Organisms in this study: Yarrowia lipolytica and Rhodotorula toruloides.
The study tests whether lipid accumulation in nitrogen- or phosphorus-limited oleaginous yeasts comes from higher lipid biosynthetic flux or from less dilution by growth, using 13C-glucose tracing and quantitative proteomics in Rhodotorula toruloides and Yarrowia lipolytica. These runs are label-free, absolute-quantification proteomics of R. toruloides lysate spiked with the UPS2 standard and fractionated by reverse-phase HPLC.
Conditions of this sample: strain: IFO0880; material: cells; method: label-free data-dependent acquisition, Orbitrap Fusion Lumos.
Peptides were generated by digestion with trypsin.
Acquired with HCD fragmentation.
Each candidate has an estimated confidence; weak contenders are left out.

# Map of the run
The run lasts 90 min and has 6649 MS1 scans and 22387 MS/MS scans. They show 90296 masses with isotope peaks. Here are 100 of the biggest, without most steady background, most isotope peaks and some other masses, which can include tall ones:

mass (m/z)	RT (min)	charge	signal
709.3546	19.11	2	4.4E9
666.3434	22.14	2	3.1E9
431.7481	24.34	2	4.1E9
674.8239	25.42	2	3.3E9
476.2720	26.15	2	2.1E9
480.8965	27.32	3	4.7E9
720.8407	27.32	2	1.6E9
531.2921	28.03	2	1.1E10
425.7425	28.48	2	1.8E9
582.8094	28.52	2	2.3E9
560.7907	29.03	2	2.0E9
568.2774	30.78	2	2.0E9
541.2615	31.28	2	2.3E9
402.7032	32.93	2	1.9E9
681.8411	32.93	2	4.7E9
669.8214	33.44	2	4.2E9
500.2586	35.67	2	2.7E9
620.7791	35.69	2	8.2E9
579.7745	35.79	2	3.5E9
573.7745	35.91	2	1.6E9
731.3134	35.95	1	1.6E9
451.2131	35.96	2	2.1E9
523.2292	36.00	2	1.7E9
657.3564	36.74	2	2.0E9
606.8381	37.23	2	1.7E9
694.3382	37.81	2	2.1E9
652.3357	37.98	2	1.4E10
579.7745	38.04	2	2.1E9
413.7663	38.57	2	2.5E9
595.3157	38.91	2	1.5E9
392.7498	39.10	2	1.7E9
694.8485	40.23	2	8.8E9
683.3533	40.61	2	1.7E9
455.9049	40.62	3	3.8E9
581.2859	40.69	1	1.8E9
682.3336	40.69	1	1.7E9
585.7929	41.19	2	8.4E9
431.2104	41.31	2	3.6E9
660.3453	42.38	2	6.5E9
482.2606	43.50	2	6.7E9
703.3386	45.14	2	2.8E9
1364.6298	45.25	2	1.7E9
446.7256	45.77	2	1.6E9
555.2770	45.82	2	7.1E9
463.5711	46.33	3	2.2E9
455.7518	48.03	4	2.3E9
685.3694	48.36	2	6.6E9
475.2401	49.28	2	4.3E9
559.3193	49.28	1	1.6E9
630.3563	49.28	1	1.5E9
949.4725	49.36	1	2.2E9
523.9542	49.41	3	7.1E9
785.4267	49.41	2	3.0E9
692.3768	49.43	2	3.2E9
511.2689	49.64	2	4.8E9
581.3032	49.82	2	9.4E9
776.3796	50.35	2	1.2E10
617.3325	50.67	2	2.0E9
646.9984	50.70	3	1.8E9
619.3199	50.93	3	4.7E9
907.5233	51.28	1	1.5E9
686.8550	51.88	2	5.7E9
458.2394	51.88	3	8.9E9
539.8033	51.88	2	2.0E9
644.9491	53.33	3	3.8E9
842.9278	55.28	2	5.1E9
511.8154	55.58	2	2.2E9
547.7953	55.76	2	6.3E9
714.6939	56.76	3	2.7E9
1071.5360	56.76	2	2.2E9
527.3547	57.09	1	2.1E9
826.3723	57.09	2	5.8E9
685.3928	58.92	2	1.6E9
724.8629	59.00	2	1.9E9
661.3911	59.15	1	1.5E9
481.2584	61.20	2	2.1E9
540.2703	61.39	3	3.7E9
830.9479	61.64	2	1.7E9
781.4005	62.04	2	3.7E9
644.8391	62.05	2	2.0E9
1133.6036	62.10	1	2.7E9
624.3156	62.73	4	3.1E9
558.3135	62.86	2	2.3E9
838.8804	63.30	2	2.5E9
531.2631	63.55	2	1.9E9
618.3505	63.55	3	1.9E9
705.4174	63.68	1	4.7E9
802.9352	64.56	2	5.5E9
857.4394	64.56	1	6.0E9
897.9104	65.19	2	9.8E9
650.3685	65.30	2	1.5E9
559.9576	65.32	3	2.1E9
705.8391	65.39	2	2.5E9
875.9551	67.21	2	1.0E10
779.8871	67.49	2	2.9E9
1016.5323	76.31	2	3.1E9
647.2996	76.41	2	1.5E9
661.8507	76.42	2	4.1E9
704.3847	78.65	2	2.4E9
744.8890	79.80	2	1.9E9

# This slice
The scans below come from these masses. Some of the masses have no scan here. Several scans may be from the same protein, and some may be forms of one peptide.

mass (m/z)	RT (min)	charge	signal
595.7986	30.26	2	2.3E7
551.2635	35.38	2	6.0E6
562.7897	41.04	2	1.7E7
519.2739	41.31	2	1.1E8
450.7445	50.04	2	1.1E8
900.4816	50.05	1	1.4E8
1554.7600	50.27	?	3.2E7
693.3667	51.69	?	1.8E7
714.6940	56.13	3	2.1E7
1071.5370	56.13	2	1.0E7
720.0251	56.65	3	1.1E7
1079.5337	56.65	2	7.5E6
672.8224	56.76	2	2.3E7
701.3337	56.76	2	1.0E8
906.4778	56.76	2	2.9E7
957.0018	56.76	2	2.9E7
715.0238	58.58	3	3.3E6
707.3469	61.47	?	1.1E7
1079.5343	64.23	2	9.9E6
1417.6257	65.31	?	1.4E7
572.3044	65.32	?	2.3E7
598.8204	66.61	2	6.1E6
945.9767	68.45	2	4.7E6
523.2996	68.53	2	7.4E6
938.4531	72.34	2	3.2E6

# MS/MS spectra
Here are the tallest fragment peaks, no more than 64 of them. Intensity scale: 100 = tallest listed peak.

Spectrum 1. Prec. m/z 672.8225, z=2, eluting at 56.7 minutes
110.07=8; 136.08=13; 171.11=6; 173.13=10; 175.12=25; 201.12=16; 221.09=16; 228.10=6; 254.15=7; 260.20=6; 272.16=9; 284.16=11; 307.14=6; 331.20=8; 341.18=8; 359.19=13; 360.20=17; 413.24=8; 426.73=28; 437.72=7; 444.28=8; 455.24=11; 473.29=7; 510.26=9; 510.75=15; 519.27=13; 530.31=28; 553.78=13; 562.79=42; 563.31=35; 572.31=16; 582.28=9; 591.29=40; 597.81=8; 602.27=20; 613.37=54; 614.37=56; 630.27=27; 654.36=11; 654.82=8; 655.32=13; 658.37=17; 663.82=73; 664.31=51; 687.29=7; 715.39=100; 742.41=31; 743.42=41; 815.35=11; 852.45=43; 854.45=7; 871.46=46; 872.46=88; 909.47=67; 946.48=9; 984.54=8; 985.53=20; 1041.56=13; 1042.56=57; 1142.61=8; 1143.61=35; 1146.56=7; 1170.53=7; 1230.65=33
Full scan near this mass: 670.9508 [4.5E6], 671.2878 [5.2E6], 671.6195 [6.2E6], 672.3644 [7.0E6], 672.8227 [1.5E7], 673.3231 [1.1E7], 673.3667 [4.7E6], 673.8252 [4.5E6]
Possible identities:
#1 YGSQGHGQGLNAR (99%)
From: Ketol-acid reductoisomerase, mitochondrial (FGENESH: predicted gene_1.723, A0A0K3C8D1)
Assigned peaks:
y1	175.12
y3	360.20
y4	473.29
y5	530.31
y6	658.37
y7	715.39
y8	852.45
y8²⁺	426.73
y9	909.47
y9²⁺	455.24
y10²⁺	519.27
y11²⁺	562.79
y12²⁺	591.29
b2	221.09
b6	630.27
b7	687.29
b8	815.35
b12	1170.53
y10-NH3²⁺	510.75
y11-H2O²⁺	553.78
y12-H2O²⁺	582.28
a6	602.27
precursor-H2O²⁺	663.82
precursor-NH3²⁺	664.31
int GL	171.11
immonium H	110.07
immonium Y	136.08

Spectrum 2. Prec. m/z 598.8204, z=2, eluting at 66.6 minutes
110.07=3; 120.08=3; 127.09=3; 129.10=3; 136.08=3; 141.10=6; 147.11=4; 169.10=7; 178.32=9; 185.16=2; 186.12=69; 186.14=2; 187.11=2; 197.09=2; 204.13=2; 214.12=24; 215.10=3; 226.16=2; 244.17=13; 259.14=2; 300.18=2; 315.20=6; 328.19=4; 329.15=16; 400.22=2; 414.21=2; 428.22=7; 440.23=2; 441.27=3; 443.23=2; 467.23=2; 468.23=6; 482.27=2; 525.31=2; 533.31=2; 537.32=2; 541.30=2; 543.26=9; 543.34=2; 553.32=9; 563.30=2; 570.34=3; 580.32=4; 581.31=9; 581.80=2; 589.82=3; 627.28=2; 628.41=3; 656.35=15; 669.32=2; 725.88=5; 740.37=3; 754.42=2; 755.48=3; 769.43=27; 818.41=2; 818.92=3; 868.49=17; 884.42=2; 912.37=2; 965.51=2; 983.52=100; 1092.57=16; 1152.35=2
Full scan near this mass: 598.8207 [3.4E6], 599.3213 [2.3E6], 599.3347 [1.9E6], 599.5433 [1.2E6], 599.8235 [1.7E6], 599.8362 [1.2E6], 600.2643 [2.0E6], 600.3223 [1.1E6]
Possible identities:
#1 NVDVILC(nem)APK (99%)
From: Ketol-acid reductoisomerase, mitochondrial (FGENESH: predicted gene_1.723, A0A0K3C8D1)
Assigned peaks:
y1	147.11
y2	244.17
y3	315.20
y4	543.26
y5	656.35
y6	769.43
y7	868.49
y8	983.52
b2	214.12
b3	329.15
b4	428.22
b5	541.30
y1-H2O	129.10
y2-H2O	226.16
y8-H2O	965.51
b2-NH3	197.09
a2	186.12
a4	400.22
precursor-H2O²⁺	589.82
int AP-CO	141.10
int AP	169.10
int VD-CO	187.11
int VD	215.10
int DVI	328.19
int DVIL	441.27

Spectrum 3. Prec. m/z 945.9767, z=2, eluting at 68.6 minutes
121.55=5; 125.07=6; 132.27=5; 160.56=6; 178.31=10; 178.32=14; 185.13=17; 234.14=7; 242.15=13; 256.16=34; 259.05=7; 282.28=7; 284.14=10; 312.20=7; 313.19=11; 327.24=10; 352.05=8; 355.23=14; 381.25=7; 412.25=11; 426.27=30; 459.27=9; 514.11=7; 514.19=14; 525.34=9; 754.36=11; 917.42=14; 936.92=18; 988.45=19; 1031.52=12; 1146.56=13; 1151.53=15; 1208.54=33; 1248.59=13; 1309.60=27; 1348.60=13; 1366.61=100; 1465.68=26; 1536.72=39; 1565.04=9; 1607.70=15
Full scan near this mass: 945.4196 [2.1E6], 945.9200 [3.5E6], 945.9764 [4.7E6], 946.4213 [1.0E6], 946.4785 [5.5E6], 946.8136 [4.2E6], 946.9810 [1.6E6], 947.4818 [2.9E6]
Possible identities:
#1 ALAVAVGTGYAYETTFEK (99%)
From: Ketol-acid reductoisomerase, mitochondrial (FGENESH: predicted gene_1.723, A0A0K3C8D1)
Assigned peaks:
y6	754.36
y7	917.42
y8	988.45
y9	1151.53
y10	1208.54
y11	1309.60
y12	1366.61
y13	1465.68
y14	1536.72
b2	185.13
b3	256.16
b4	355.23
b5	426.27
b6	525.34
y12-H2O	1348.60
a4	327.24
int AVA	242.15

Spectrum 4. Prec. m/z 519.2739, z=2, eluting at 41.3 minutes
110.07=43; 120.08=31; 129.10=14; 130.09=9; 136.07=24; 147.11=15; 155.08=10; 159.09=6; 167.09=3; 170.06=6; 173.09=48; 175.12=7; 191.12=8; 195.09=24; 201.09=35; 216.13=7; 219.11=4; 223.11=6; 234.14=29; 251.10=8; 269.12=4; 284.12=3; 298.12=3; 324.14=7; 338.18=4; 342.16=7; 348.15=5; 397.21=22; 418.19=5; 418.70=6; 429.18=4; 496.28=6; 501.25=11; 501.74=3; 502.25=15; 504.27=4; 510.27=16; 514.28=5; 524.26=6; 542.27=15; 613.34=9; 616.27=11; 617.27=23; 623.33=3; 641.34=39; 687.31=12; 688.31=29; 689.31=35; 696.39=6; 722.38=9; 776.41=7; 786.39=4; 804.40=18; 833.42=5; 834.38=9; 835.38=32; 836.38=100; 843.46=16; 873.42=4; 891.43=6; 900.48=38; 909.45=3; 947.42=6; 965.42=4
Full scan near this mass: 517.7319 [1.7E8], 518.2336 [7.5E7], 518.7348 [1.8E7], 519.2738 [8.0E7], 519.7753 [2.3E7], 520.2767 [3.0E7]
Possible identities:
#1 HGFSLVYSK (99%)
From: Ketol-acid reductoisomerase, mitochondrial (FGENESH: predicted gene_1.723, A0A0K3C8D1)
Assigned peaks:
y1	147.11
y2	234.14
y3	397.21
y4	496.28
y6	696.39
y7	843.46
y8	900.48
b2	195.09
b3	342.16
b4	429.18
b5	542.27
b6	641.34
b7	804.40
b8	891.43
y1-H2O	129.10
y1-NH3	130.09
y2-H2O	216.13
b3-H2O	324.14
b5-H2O	524.26
b6-H2O	623.33
b7-H2O	786.39
b8-H2O	873.42
a2	167.09
a5	514.28
a6	613.34
a7	776.41
precursor-H2O²⁺	510.27
int YS-CO	223.11
int YS	251.10
immonium H	110.07
immonium F	120.08
immonium Y	136.07

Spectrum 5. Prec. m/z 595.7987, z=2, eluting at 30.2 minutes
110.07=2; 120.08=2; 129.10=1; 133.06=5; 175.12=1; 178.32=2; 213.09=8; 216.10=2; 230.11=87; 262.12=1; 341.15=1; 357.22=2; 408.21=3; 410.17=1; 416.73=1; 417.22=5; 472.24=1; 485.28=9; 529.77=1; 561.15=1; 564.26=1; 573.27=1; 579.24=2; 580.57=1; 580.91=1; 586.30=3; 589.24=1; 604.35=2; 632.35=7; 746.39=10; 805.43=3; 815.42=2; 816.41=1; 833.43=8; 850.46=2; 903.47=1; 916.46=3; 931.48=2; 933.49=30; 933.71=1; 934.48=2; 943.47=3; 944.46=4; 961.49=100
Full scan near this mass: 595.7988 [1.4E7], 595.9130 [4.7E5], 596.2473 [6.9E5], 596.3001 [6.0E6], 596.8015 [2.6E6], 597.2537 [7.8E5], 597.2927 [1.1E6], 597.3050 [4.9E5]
Possible identities:
#1 RSLQFNSQPN (99%)
From: Ketol-acid reductoisomerase, mitochondrial (FGENESH: predicted gene_1.723, A0A0K3C8D1)
Assigned peaks:
y1	133.06
y2	230.11
b3	357.22
b4	485.28
b5	632.35
b6	746.39
b7	833.43
b7²⁺	417.22
b8	961.49
b9²⁺	529.77
y2-NH3	213.09
y3-NH3	341.15
b7-H2O	815.42
b7-H2O²⁺	408.21
b8-H2O	943.47
b8-NH3	944.46
b8-H2O²⁺	472.24
a5	604.35
a7	805.43
a8	933.49
int SQ	216.10
int FN	262.12
immonium F	120.08

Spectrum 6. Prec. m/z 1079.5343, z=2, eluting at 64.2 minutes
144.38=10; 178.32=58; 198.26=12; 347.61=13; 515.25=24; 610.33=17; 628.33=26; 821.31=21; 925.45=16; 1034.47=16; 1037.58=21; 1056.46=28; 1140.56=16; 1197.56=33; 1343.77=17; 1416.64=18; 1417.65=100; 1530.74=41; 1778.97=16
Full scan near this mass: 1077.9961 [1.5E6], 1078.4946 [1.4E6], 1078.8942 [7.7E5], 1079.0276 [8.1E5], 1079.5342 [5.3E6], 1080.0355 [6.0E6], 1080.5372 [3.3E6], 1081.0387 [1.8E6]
Possible identities:
#1 NDTLALIGYGSQGH(ox)GQGLNAR (35%)
From: Ketol-acid reductoisomerase, mitochondrial (FGENESH: predicted gene_1.723, A0A0K3C8D1), if the peptide is right
Assigned peaks:
y9	925.45
y11	1140.56
y12	1197.56
y14	1417.65
y15	1530.74
b5	515.25
b6	628.33
b6-H2O	610.33

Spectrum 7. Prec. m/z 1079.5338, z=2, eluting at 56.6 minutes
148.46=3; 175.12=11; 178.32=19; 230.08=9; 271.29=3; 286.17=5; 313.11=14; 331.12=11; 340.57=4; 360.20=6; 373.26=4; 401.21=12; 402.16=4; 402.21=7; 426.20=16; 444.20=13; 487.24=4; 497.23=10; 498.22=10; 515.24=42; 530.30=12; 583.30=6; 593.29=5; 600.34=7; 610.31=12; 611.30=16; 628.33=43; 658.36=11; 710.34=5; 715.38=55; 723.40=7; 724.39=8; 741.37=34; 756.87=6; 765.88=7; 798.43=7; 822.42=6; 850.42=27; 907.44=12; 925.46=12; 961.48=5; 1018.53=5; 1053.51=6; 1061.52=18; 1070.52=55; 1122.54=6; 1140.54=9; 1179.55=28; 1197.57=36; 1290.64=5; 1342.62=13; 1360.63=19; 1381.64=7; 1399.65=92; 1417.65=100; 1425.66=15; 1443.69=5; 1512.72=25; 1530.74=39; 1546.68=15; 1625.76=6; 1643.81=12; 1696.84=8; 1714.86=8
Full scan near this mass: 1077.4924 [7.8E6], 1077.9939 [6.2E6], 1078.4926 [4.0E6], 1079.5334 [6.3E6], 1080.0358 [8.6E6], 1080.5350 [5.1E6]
Against scan 1, the neutral mass is about 813.42 Da heavier. Shared peaks include scan 1's y1, y3, y5, y6 and y7. Moved by the same mass: that scan's b6 to 1443.69 (b14 here).
Possible identities:
#1 NDTLALIGYGSQGH(ox)GQGLNAR (90%)
From: Ketol-acid reductoisomerase, mitochondrial (FGENESH: predicted gene_1.723, A0A0K3C8D1)
Assigned peaks:
y1	175.12
y3	360.20
y5	530.30
y6	658.36
y7	715.38
y9	925.46
y10	1053.51
y11	1140.54
y12	1197.57
y13	1360.63
y14	1417.65
y15	1530.74
y15²⁺	765.88
y16	1643.81
y16²⁺	822.42
y17	1714.86
b2	230.08
b3	331.12
b4	444.20
b5	515.24
b6	628.33
b8	798.43
b9	961.48
b10	1018.53
b13	1290.64
b14	1443.69
y11-H2O	1122.54
y12-H2O	1179.55
y13-H2O	1342.62
y14-H2O	1399.65
y15-H2O	1512.72
y15-H2O²⁺	756.87
y17-H2O	1696.84
b3-H2O	313.11
b4-H2O	426.20
b5-H2O	497.23
b5-NH3	498.22
b6-H2O	610.31
b6-NH3	611.30
b7-H2O	723.40
b7-NH3	724.39
b14-H2O	1425.66
a6	600.34
precursor-H2O²⁺	1070.52
int TLA	286.17

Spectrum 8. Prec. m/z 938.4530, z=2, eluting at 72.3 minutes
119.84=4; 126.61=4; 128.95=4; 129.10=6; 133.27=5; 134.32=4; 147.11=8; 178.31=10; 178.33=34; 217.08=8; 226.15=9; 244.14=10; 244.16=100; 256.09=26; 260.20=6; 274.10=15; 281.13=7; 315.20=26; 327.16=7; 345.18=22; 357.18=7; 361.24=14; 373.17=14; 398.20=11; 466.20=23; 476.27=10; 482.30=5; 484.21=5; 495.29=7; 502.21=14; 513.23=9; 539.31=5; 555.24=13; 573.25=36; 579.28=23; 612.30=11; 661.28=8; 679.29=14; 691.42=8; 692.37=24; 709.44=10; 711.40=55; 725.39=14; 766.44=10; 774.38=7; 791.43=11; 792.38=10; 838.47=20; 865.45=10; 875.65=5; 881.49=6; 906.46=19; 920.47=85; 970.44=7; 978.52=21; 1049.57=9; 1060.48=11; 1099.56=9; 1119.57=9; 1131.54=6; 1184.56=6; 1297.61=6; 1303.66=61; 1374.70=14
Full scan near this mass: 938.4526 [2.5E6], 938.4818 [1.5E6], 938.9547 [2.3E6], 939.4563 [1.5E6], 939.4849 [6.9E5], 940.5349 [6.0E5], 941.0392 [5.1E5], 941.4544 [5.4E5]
Compared with scan 2, this peptide measures about 679.27 Da heavier. The peaks in common include that scan's y1, y2 and y3.
Possible identities:
#1 DTGVEAPSNVDVILC(triox)APK (90%)
From: Ketol-acid reductoisomerase, mitochondrial (FGENESH: predicted gene_1.723, A0A0K3C8D1)
Assigned peaks:
y1	147.11
y2	244.16
y3	315.20
y4	466.20
y5	579.28
y6	692.37
y7	791.43
y8	906.46
y10	1119.57
y12	1303.66
y13	1374.70
b2	217.08
b3	274.10
b4	373.17
b5	502.21
b6	573.25
b10	970.44
b12	1184.56
y1-H2O	129.10
y2-H2O	226.15
b3-H2O	256.09
b5-H2O	484.21
b6-H2O	555.24
a4	345.18
int GVEA	357.18
int PSNV	398.20
int PSNVD	513.23
int PSNVDV	612.30

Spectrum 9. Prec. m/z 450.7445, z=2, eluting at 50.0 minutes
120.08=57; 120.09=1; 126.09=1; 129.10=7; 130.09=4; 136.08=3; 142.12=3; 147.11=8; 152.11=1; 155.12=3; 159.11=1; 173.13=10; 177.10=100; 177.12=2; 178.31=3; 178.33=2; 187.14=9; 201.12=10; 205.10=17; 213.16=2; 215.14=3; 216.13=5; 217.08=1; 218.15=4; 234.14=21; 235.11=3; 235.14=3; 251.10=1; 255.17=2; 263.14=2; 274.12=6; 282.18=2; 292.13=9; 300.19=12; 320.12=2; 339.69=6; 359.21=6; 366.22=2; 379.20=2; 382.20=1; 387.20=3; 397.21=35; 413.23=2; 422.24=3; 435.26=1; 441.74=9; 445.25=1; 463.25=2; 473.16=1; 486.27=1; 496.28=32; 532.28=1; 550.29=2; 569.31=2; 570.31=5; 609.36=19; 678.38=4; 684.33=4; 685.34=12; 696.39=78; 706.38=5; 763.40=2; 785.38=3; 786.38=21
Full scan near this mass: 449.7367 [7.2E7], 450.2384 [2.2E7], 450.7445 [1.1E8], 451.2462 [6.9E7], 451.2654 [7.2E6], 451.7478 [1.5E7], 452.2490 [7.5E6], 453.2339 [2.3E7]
Compared with scan 4, this peptide measures about 137.06 Da lighter. Shared peaks include scan 4's y1, y2, y3, y4 and y6. Shifted by that mass: scan 4's b3 to 205.10 (b2 here), b4 to 292.13 (b3 here).
Possible identities:
#1 GFSLVYSK (99%)
From: Ketol-acid reductoisomerase, mitochondrial (FGENESH: predicted gene_1.723, A0A0K3C8D1)
Assigned peaks:
y1	147.11
y2	234.14
y3	397.21
y4	496.28
y5	609.36
y6	696.39
y7²⁺	422.24
b2	205.10
b3	292.13
y1-H2O	129.10
y1-NH3	130.09
y2-H2O	216.13
y3-H2O	379.20
y6-H2O	678.38
y6-H2O²⁺	339.69
y7-H2O²⁺	413.23
b3-H2O	274.12
b4-H2O	387.20
b5-H2O	486.27
a2	177.10
precursor-H2O²⁺	441.74
int SL-CO	173.13
int SL	201.12
int LV	213.16
int FS	235.11
int VY-CO	235.14
int YS	251.10
int VY	263.14
int SLV-H2O	282.18
int SLV	300.19
int SLVY	463.25
immonium F	120.08
immonium Y	136.08

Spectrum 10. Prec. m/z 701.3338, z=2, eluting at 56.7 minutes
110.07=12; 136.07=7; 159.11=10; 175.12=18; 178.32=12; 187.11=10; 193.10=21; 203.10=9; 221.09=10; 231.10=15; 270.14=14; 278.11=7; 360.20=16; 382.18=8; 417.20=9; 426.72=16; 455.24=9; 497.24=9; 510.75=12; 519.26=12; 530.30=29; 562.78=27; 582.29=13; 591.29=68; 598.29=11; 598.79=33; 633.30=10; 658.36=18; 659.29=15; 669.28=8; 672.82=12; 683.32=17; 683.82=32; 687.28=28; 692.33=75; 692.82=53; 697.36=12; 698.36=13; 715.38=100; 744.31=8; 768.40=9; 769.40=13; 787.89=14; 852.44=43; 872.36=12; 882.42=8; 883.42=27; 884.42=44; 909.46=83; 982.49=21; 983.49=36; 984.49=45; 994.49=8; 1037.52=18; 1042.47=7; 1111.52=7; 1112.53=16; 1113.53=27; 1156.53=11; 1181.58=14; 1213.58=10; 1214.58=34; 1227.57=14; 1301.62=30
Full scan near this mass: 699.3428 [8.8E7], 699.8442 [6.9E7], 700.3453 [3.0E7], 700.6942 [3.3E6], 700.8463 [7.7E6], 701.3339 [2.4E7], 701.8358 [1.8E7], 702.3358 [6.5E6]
Relative to scan 1, the neutral mass is about 57.02 Da heavier. The two peak together, so the shorter may have broken off the longer in the ion source. Shared peaks include that scan's y7, y8, y8²⁺, y9, y9²⁺, y10²⁺, y11²⁺ and y12²⁺. Moved by the same mass: that scan's b2 to 278.11 (b3 here), b6 to 687.28 (b7 here), b8 to 872.36 (b9 here).
Possible identities:
#1 GYGSQGHGQGLNAR (99%)
From: Ketol-acid reductoisomerase, mitochondrial (FGENESH: predicted gene_1.723, A0A0K3C8D1)
Assigned peaks:
y1	175.12
y3	360.20
y5	530.30
y6	658.36
y7	715.38
y8	852.44
y8²⁺	426.72
y9	909.46
y9²⁺	455.24
y10	1037.52
y10²⁺	519.26
y11²⁺	562.78
y12	1181.58
y12²⁺	591.29
y13²⁺	672.82
b2	221.09
b3	278.11
b7	687.28
b9	872.36
b11	1042.47
y7-NH3	698.36
y10-NH3²⁺	510.75
y12-H2O²⁺	582.29
b7-H2O	669.28
a2	193.10
a7	659.29
precursor-H2O²⁺	692.33
precursor-NH3²⁺	692.82
immonium H	110.07
immonium Y	136.07

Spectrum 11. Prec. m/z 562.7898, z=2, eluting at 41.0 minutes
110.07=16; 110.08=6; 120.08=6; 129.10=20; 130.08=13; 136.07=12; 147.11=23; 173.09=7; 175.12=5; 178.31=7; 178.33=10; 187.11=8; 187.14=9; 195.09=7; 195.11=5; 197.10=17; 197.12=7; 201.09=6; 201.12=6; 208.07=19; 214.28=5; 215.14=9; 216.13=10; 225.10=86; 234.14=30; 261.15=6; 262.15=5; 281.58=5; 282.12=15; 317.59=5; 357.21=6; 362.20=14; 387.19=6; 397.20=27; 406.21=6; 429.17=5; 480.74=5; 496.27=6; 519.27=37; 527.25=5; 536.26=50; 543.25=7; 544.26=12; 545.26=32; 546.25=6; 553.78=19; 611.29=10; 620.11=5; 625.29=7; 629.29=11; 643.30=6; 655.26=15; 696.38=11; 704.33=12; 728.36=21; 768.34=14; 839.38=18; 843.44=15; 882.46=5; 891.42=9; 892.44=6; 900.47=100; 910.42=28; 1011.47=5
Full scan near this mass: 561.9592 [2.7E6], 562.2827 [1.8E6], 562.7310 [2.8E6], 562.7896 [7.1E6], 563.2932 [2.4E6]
Relative to scan 4, this peptide measures about 87.03 Da heavier. Shared peaks include that scan's y1, y2, y3, y4, y6, y7 and y8. Moved by the same mass: that scan's b2 to 282.12 (b3 here), b5 to 629.29 (b6 here), b6 to 728.36 (b7 here), b7 to 891.42 (b8 here).
Possible identities:
#1 SHGFSLVYSK (99%)
From: Ketol-acid reductoisomerase, mitochondrial (FGENESH: predicted gene_1.723, A0A0K3C8D1)
Assigned peaks:
y1	147.11
y2	234.14
y3	397.20
y4	496.27
y6	696.38
y7	843.44
y8	900.47
y9²⁺	519.27
b2	225.10
b3	282.12
b6	629.29
b7	728.36
b8	891.42
y1-H2O	129.10
y1-NH3	130.08
y2-H2O	216.13
y8-H2O	882.46
b6-H2O	611.29
a2	197.10
precursor-H2O²⁺	553.78
int HG	195.09
int SL	201.12
immonium H	110.07
immonium F	120.08
immonium Y	136.07

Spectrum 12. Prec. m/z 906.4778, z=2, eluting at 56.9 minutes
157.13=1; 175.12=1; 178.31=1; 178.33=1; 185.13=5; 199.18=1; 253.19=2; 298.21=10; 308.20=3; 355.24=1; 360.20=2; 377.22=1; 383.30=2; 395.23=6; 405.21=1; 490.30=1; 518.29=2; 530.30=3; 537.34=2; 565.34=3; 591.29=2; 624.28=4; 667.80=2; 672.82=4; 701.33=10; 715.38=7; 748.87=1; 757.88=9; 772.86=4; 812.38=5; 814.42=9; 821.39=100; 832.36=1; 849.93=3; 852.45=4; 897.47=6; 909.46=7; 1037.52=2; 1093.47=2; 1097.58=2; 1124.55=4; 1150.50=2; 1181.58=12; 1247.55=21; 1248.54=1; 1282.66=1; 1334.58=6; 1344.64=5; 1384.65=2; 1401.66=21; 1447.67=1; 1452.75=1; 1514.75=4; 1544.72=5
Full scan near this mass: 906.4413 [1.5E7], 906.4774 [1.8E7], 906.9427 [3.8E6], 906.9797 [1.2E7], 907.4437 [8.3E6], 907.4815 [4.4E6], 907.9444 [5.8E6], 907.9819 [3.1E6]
Against scan 10, this peptide measures about 410.29 Da heavier. The two peak together, so the shorter may have broken off the longer in the ion source. Recurring here: scan 10's y5, y7, y8, y9, y10, y12, y12²⁺ and y13²⁺. Moved by the same mass: that scan's b7 to 1097.58 (b11 here), b9 to 1282.66 (b13 here), b11 to 1452.75 (b15 here).
Possible identities:
#1 LALIGYGSQGHGQGLNAR (99%)
From: Ketol-acid reductoisomerase, mitochondrial (FGENESH: predicted gene_1.723, A0A0K3C8D1)
Assigned peaks:
y1	175.12
y3	360.20
y5	530.30
y7	715.38
y8	852.45
y9	909.46
y10	1037.52
y11	1124.55
y12	1181.58
y12²⁺	591.29
y13	1344.64
y13²⁺	672.82
y14	1401.66
y14²⁺	701.33
y15	1514.75
y15²⁺	757.88
y16²⁺	814.42
y17²⁺	849.93
b2	185.13
b3	298.21
b11	1097.58
b13	1282.66
b15	1452.75
y15-H2O²⁺	748.87
a2	157.13
precursor-H2O²⁺	897.47
int ALIG	355.24

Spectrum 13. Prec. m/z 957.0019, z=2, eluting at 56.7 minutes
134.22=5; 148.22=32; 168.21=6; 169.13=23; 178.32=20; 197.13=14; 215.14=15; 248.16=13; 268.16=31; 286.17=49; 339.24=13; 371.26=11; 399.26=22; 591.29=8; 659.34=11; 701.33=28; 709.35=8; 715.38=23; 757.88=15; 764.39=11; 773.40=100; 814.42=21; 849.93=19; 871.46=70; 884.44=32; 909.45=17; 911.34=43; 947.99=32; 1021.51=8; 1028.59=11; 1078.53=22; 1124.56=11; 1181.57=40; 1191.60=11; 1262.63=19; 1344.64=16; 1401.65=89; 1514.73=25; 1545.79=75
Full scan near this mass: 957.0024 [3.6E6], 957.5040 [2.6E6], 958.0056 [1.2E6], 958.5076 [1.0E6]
Against scan 12, this peptide measures about 101.05 Da heavier. The two peak together, so the shorter may have broken off the longer in the ion source. Recurring here: that scan's y12²⁺, y13, y14, y14²⁺, y15, y15²⁺, y16²⁺ and y17²⁺. Moved by the same mass: scan 12's b2 to 286.17 (b3 here), b3 to 399.26 (b4 here).
Possible identities:
#1 TLALIGYGSQGHGQGLNAR (99%)
From: Ketol-acid reductoisomerase, mitochondrial (FGENESH: predicted gene_1.723, A0A0K3C8D1)
Assigned peaks:
y7	715.38
y11	1124.56
y12	1181.57
y12²⁺	591.29
y13	1344.64
y14	1401.65
y14²⁺	701.33
y15	1514.73
y15²⁺	757.88
y16²⁺	814.42
y17²⁺	849.93
b2	215.14
b3	286.17
b4	399.26
b2-H2O	197.13
b3-H2O	268.16
a4	371.26
precursor-H2O²⁺	947.99

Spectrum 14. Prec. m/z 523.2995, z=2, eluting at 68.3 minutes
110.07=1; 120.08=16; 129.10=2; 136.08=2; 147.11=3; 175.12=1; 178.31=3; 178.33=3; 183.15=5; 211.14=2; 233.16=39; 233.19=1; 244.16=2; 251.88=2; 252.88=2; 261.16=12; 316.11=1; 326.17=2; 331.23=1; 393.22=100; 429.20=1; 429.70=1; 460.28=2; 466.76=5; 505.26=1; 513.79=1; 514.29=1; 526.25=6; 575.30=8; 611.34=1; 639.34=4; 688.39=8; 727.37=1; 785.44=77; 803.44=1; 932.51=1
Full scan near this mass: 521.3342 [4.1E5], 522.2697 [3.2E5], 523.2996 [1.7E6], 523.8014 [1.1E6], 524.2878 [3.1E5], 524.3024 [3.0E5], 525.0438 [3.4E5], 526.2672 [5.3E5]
Possible identities:
#1 LFPIDEAIK (99%)
From: Ketol-acid reductoisomerase, mitochondrial (FGENESH: predicted gene_1.723, A0A0K3C8D1)
Assigned peaks:
y1	147.11
y3	331.23
y4	460.28
y5	575.30
y6	688.39
y7	785.44
y7²⁺	393.22
y8	932.51
y8²⁺	466.76
b2	261.16
y1-H2O	129.10
a2	233.16
int PI-CO	183.15
int PI	211.14
int DEA	316.11
int PID	326.17
int IDEA	429.20
int PIDEA	526.25
int PIDEAI	639.34
immonium F	120.08

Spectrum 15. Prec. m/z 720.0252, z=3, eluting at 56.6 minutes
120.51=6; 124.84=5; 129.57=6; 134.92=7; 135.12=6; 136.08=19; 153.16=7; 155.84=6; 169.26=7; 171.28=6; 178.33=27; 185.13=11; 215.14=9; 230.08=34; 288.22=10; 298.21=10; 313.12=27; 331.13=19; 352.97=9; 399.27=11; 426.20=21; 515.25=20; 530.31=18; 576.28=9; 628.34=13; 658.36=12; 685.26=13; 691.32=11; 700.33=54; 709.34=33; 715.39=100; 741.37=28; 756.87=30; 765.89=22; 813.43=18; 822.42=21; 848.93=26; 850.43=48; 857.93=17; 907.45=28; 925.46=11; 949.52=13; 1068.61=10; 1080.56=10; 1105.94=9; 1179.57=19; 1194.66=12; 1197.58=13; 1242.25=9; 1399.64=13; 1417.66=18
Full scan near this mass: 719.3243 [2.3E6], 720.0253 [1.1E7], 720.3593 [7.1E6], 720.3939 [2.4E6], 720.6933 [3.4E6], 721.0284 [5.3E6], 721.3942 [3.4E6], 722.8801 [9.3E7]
Same neutral mass as scan 7, at another charge and at about the same time. Shared peaks include scan 7's y5, y6, y7, y9, y12, y14, y15²⁺ and y16²⁺.
Possible identities:
#1 NDTLALIGYGSQGH(ox)GQGLNAR (75%)
From: Ketol-acid reductoisomerase, mitochondrial (FGENESH: predicted gene_1.723, A0A0K3C8D1), if the peptide is right
Assigned peaks:
y5	530.31
y6	658.36
y7	715.39
y9	925.46
y12	1197.58
y14	1417.66
y14²⁺	709.34
y15²⁺	765.89
y16²⁺	822.42
y17²⁺	857.93
b2	230.08
b3	331.13
b5	515.25
b6	628.34
y12-H2O	1179.57
y14-H2O	1399.64
y14-H2O²⁺	700.33
y15-H2O²⁺	756.87
y16-H2O²⁺	813.43
y17-H2O²⁺	848.93
b3-H2O	313.12
b4-H2O	426.20
int LA	185.13
int TL	215.14
int LAL	298.21
int TLAL	399.27
immonium Y	136.08

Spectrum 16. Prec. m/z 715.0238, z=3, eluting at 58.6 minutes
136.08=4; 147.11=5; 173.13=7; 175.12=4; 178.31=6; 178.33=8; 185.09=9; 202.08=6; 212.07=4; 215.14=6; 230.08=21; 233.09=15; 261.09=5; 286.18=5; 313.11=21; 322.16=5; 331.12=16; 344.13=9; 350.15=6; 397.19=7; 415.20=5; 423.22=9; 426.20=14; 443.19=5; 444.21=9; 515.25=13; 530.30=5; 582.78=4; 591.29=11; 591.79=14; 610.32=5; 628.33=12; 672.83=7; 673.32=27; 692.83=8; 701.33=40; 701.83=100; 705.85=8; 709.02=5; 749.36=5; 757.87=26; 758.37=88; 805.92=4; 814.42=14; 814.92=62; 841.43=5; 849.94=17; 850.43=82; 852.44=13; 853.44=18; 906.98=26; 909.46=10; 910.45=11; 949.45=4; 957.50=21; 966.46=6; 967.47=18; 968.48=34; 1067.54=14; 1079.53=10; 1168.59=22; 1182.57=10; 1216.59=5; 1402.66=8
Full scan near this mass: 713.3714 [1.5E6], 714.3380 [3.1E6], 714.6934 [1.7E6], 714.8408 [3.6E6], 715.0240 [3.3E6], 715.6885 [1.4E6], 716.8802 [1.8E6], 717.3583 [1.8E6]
Against scan 7, this peptide measures about 15.00 Da lighter. Recurring here: scan 7's b2, b3, b4, b5, b6, y1 and y5. Shifted by that mass, divided by the ion's charge: scan 7's y12 to 1182.57, y14 to 1402.66, y15²⁺ to 758.37, y16²⁺ to 814.92.
Possible identities:
#1 NDTLALIGYGSQ(deam)GHGQGLNAR (70%)
#2 NDTLALIGYGSQGHGQ(deam)GLNAR (20%)
From: Ketol-acid reductoisomerase, mitochondrial (FGENESH: predicted gene_1.723, A0A0K3C8D1)
Assigned peaks (first sequence):
y1	175.12
y5	530.30
y8	852.44
y9	909.46
y12	1182.57
y12²⁺	591.79
y13²⁺	673.32
y14	1402.66
y14²⁺	701.83
y15²⁺	758.37
y16²⁺	814.92
y17²⁺	850.43
y18²⁺	906.98
y19²⁺	957.50
b2	230.08
b3	331.12
b4	444.21
b5	515.25
b6	628.33
b19²⁺	949.45
y12-H2O²⁺	582.78
y14-H2O²⁺	692.83
y15-H2O²⁺	749.36
y16-H2O²⁺	805.92
y17-H2O²⁺	841.43
b2-H2O	212.07
b3-H2O	313.11
b4-H2O	426.20
b6-H2O	610.32
b12-H2O	1216.59
b14-H2O²⁺	705.85
a2	202.08
precursor-H2O³⁺	709.02
int TL	215.14
int TLA	286.18
immonium Y	136.08

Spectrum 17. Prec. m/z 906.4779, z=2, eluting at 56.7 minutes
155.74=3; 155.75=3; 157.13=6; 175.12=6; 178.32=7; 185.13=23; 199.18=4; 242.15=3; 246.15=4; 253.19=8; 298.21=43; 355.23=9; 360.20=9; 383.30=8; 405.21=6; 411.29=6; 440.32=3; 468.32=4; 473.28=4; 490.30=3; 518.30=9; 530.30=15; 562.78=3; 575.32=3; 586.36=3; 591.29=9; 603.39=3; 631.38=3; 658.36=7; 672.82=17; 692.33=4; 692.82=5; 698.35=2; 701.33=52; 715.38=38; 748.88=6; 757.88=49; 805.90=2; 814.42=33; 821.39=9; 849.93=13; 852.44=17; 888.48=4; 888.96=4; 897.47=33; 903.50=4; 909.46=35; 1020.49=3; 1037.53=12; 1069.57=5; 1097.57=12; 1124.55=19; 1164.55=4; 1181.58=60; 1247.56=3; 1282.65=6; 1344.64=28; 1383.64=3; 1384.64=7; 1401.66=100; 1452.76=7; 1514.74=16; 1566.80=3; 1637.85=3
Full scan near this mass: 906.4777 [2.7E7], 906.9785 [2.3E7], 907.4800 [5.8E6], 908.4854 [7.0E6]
The same precursor as scan 12 and at about the same time. Recurring here: scan 12's y13, y13²⁺, y14, y14²⁺, y15, y15²⁺, y16²⁺ and y17²⁺.
Possible identities:
#1 LALIGYGSQGHGQGLNAR (99%)
From: Ketol-acid reductoisomerase, mitochondrial (FGENESH: predicted gene_1.723, A0A0K3C8D1)
Assigned peaks:
y1	175.12
y2	246.15
y3	360.20
y4	473.28
y5	530.30
y6	658.36
y7	715.38
y8	852.44
y9	909.46
y10	1037.53
y11	1124.55
y11²⁺	562.78
y12	1181.58
y12²⁺	591.29
y13	1344.64
y13²⁺	672.82
y14	1401.66
y14²⁺	701.33
y15	1514.74
y15²⁺	757.88
y16²⁺	814.42
y17²⁺	849.93
b2	185.13
b3	298.21
b4	411.29
b5	468.32
b6	631.38
b9	903.50
b11	1097.57
b13	1282.65
b15	1452.76
b16	1566.80
b17	1637.85
y7-NH3	698.35
y10-NH3	1020.49
y12-NH3	1164.55
y14-H2O	1383.64
y14-NH3	1384.64
y14-H2O²⁺	692.33
y14-NH3²⁺	692.82
y15-H2O²⁺	748.88
y16-NH3²⁺	805.90
a2	157.13
a4	383.30
a5	440.32
a6	603.39
a11	1069.57
precursor-H2O²⁺	897.47
int ALIG	355.23

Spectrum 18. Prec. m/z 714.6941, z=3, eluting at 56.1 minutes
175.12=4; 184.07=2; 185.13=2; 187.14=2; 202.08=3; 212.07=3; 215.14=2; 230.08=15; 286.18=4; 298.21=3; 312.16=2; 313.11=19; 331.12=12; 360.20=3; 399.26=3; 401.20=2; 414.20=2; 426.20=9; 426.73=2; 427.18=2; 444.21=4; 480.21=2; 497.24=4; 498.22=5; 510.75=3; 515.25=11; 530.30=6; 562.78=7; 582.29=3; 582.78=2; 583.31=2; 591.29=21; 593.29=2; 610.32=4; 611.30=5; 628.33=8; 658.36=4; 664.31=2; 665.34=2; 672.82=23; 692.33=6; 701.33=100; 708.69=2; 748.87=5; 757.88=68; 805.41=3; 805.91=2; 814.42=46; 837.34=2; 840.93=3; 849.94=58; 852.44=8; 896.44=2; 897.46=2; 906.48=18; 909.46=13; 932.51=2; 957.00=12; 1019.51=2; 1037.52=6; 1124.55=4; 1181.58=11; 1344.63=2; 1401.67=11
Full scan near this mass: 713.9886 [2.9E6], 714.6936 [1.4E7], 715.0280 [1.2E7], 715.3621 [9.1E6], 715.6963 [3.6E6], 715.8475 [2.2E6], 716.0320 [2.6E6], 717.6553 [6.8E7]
Against scan 7, this peptide measures about 15.99 Da lighter. The peaks in common include scan 7's b3, b4, b5, b6, y1, y3, y5 and y6. Moved by the same mass: that scan's y9 to 909.46, y10 to 1037.52, y11 to 1124.55, y12 to 1181.58, y13 to 1344.63.
Possible identities:
#1 NDTLALIGYGSQGHGQGLNAR (99%)
From: Ketol-acid reductoisomerase, mitochondrial (FGENESH: predicted gene_1.723, A0A0K3C8D1)
Assigned peaks:
y1	175.12
y3	360.20
y5	530.30
y6	658.36
y8	852.44
y8²⁺	426.73
y9	909.46
y10	1037.52
y11	1124.55
y11²⁺	562.78
y12	1181.58
y12²⁺	591.29
y13	1344.63
y13²⁺	672.82
y14	1401.67
y14²⁺	701.33
y15²⁺	757.88
y16²⁺	814.42
y17²⁺	849.94
y18²⁺	906.48
y19²⁺	957.00
b2	230.08
b3	331.12
b4	444.21
b5	515.25
b6	628.33
y10-NH3²⁺	510.75
y12-H2O²⁺	582.29
y12-NH3²⁺	582.78
y13-NH3²⁺	664.31
y14-H2O²⁺	692.33
y15-H2O²⁺	748.87
y16-H2O²⁺	805.41
y16-NH3²⁺	805.91
y17-H2O²⁺	840.93
b2-H2O	212.07
b3-H2O	313.11
b4-H2O	426.20
b4-NH3	427.18
b5-H2O	497.24
b5-NH3	498.22
b6-H2O	610.32
b6-NH3	611.30
a2	202.08
precursor-H2O³⁺	708.69
int LA	185.13
int TL-CO	187.14
int TL	215.14
int TLA	286.18
int LAL	298.21
int TLAL	399.26
int DTLA	401.20

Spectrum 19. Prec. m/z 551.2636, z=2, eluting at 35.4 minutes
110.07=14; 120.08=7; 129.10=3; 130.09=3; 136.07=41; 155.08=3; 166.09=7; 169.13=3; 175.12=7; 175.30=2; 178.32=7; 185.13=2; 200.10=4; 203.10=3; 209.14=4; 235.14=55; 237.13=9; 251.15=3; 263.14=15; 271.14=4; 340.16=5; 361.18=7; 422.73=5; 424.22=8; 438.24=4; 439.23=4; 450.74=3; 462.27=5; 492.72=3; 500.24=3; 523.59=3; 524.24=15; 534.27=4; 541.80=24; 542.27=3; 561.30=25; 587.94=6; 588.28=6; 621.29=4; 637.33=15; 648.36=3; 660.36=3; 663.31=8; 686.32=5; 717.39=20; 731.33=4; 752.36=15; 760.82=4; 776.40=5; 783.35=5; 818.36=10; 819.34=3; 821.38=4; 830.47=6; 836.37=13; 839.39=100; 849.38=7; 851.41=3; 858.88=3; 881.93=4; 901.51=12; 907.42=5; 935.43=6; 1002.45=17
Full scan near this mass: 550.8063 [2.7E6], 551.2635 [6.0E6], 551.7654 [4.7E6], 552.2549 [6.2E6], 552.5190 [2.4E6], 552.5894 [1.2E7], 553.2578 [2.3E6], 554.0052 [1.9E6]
Possible identities:
#1 VYSDLYGER (99%)
From: Ketol-acid reductoisomerase, mitochondrial (FGENESH: predicted gene_1.723, A0A0K3C8D1)
Assigned peaks:
y1	175.12
y3	361.18
y4	524.24
y5	637.33
y6	752.36
y7	839.39
y8	1002.45
b2	263.14
y7-H2O	821.38
y8-H2O²⁺	492.72
a2	235.14
immonium Y	136.07

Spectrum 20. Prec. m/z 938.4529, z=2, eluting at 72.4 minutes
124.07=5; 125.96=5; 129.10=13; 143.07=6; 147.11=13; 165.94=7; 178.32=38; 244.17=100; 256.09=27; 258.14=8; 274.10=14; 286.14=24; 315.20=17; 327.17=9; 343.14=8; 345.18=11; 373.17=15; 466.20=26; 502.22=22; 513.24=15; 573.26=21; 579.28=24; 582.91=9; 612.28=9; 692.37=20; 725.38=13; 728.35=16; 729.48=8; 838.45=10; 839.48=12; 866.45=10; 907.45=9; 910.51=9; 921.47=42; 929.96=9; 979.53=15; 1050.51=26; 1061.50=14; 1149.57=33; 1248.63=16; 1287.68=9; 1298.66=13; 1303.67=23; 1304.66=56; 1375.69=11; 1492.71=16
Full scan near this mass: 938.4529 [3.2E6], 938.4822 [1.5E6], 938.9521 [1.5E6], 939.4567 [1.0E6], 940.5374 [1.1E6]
The same precursor as scan 8 and at about the same time. The peaks in common include scan 8's b6, y1, y2, y3, y4, y5, y6 and y12.
Possible identities:
#1 DTGVEAPSNVDVILC(triox)APK (90%)
From: Ketol-acid reductoisomerase, mitochondrial (FGENESH: predicted gene_1.723, A0A0K3C8D1)
Assigned peaks:
y1	147.11
y2	244.17
y3	315.20
y4	466.20
y5	579.28
y6	692.37
y12	1303.67
b3	274.10
b4	373.17
b5	502.22
b6	573.26
y1-H2O	129.10
b3-H2O	256.09
a4	345.18
precursor-NH3²⁺	929.96
int TGV	258.14
int GVE	286.14
int PSNVD	513.24

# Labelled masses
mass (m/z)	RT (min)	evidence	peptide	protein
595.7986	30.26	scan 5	RSLQFNSQPN	Ketol-acid reductoisomerase, mitochondrial (A0A0K3C8D1)
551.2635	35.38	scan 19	VYSDLYGER	Ketol-acid reductoisomerase, mitochondrial (A0A0K3C8D1)
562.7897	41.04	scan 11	SHGFSLVYSK	Ketol-acid reductoisomerase, mitochondrial (A0A0K3C8D1)
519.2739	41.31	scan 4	HGFSLVYSK	Ketol-acid reductoisomerase, mitochondrial (A0A0K3C8D1)
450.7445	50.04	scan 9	GFSLVYSK	Ketol-acid reductoisomerase, mitochondrial (A0A0K3C8D1)
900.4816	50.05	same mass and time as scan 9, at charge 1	GFSLVYSK	Ketol-acid reductoisomerase, mitochondrial (A0A0K3C8D1)
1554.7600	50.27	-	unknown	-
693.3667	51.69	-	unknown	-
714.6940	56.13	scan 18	NDTLALIGYGSQGHGQGLNAR	Ketol-acid reductoisomerase, mitochondrial (A0A0K3C8D1)
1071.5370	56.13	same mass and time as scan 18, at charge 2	NDTLALIGYGSQGHGQGLNAR	Ketol-acid reductoisomerase, mitochondrial (A0A0K3C8D1)
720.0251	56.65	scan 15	NDTLALIGYGSQGH(ox)GQGLNAR (uncertain)	Ketol-acid reductoisomerase, mitochondrial (A0A0K3C8D1), if the peptide is right
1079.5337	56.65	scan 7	NDTLALIGYGSQGH(ox)GQGLNAR	Ketol-acid reductoisomerase, mitochondrial (A0A0K3C8D1)
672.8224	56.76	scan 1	YGSQGHGQGLNAR	Ketol-acid reductoisomerase, mitochondrial (A0A0K3C8D1)
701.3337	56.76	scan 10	GYGSQGHGQGLNAR	Ketol-acid reductoisomerase, mitochondrial (A0A0K3C8D1)
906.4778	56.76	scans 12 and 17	LALIGYGSQGHGQGLNAR	Ketol-acid reductoisomerase, mitochondrial (A0A0K3C8D1)
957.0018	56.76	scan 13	TLALIGYGSQGHGQGLNAR	Ketol-acid reductoisomerase, mitochondrial (A0A0K3C8D1)
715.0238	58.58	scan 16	NDTLALIGYGSQ(deam)GHGQGLNAR (site uncertain)	Ketol-acid reductoisomerase, mitochondrial (A0A0K3C8D1)
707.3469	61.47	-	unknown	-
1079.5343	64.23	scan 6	NDTLALIGYGSQGH(ox)GQGLNAR (only a guess)	Ketol-acid reductoisomerase, mitochondrial (A0A0K3C8D1), if the peptide is right
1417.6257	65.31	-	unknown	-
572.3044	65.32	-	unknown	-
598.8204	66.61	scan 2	NVDVILC(nem)APK	Ketol-acid reductoisomerase, mitochondrial (A0A0K3C8D1)
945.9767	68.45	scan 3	ALAVAVGTGYAYETTFEK	Ketol-acid reductoisomerase, mitochondrial (A0A0K3C8D1)
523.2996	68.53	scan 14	LFPIDEAIK	Ketol-acid reductoisomerase, mitochondrial (A0A0K3C8D1)
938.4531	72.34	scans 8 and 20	DTGVEAPSNVDVILC(triox)APK	Ketol-acid reductoisomerase, mitochondrial (A0A0K3C8D1)

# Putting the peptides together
- Scans 1, 2, 3, 4, 5, 7, 8, 9, 10, 11, 12, 13, 14, 16, 17, 18, 19 and 20: 14 peptides of Ketol-acid reductoisomerase, mitochondrial (FGENESH: predicted gene_1.723, A0A0K3C8D1). These scans cover residues 73-93, 124-132, 166-193, 229-246, 248-256 and 350-359 of its 393 residues. Scans 6 and 15 may belong here too.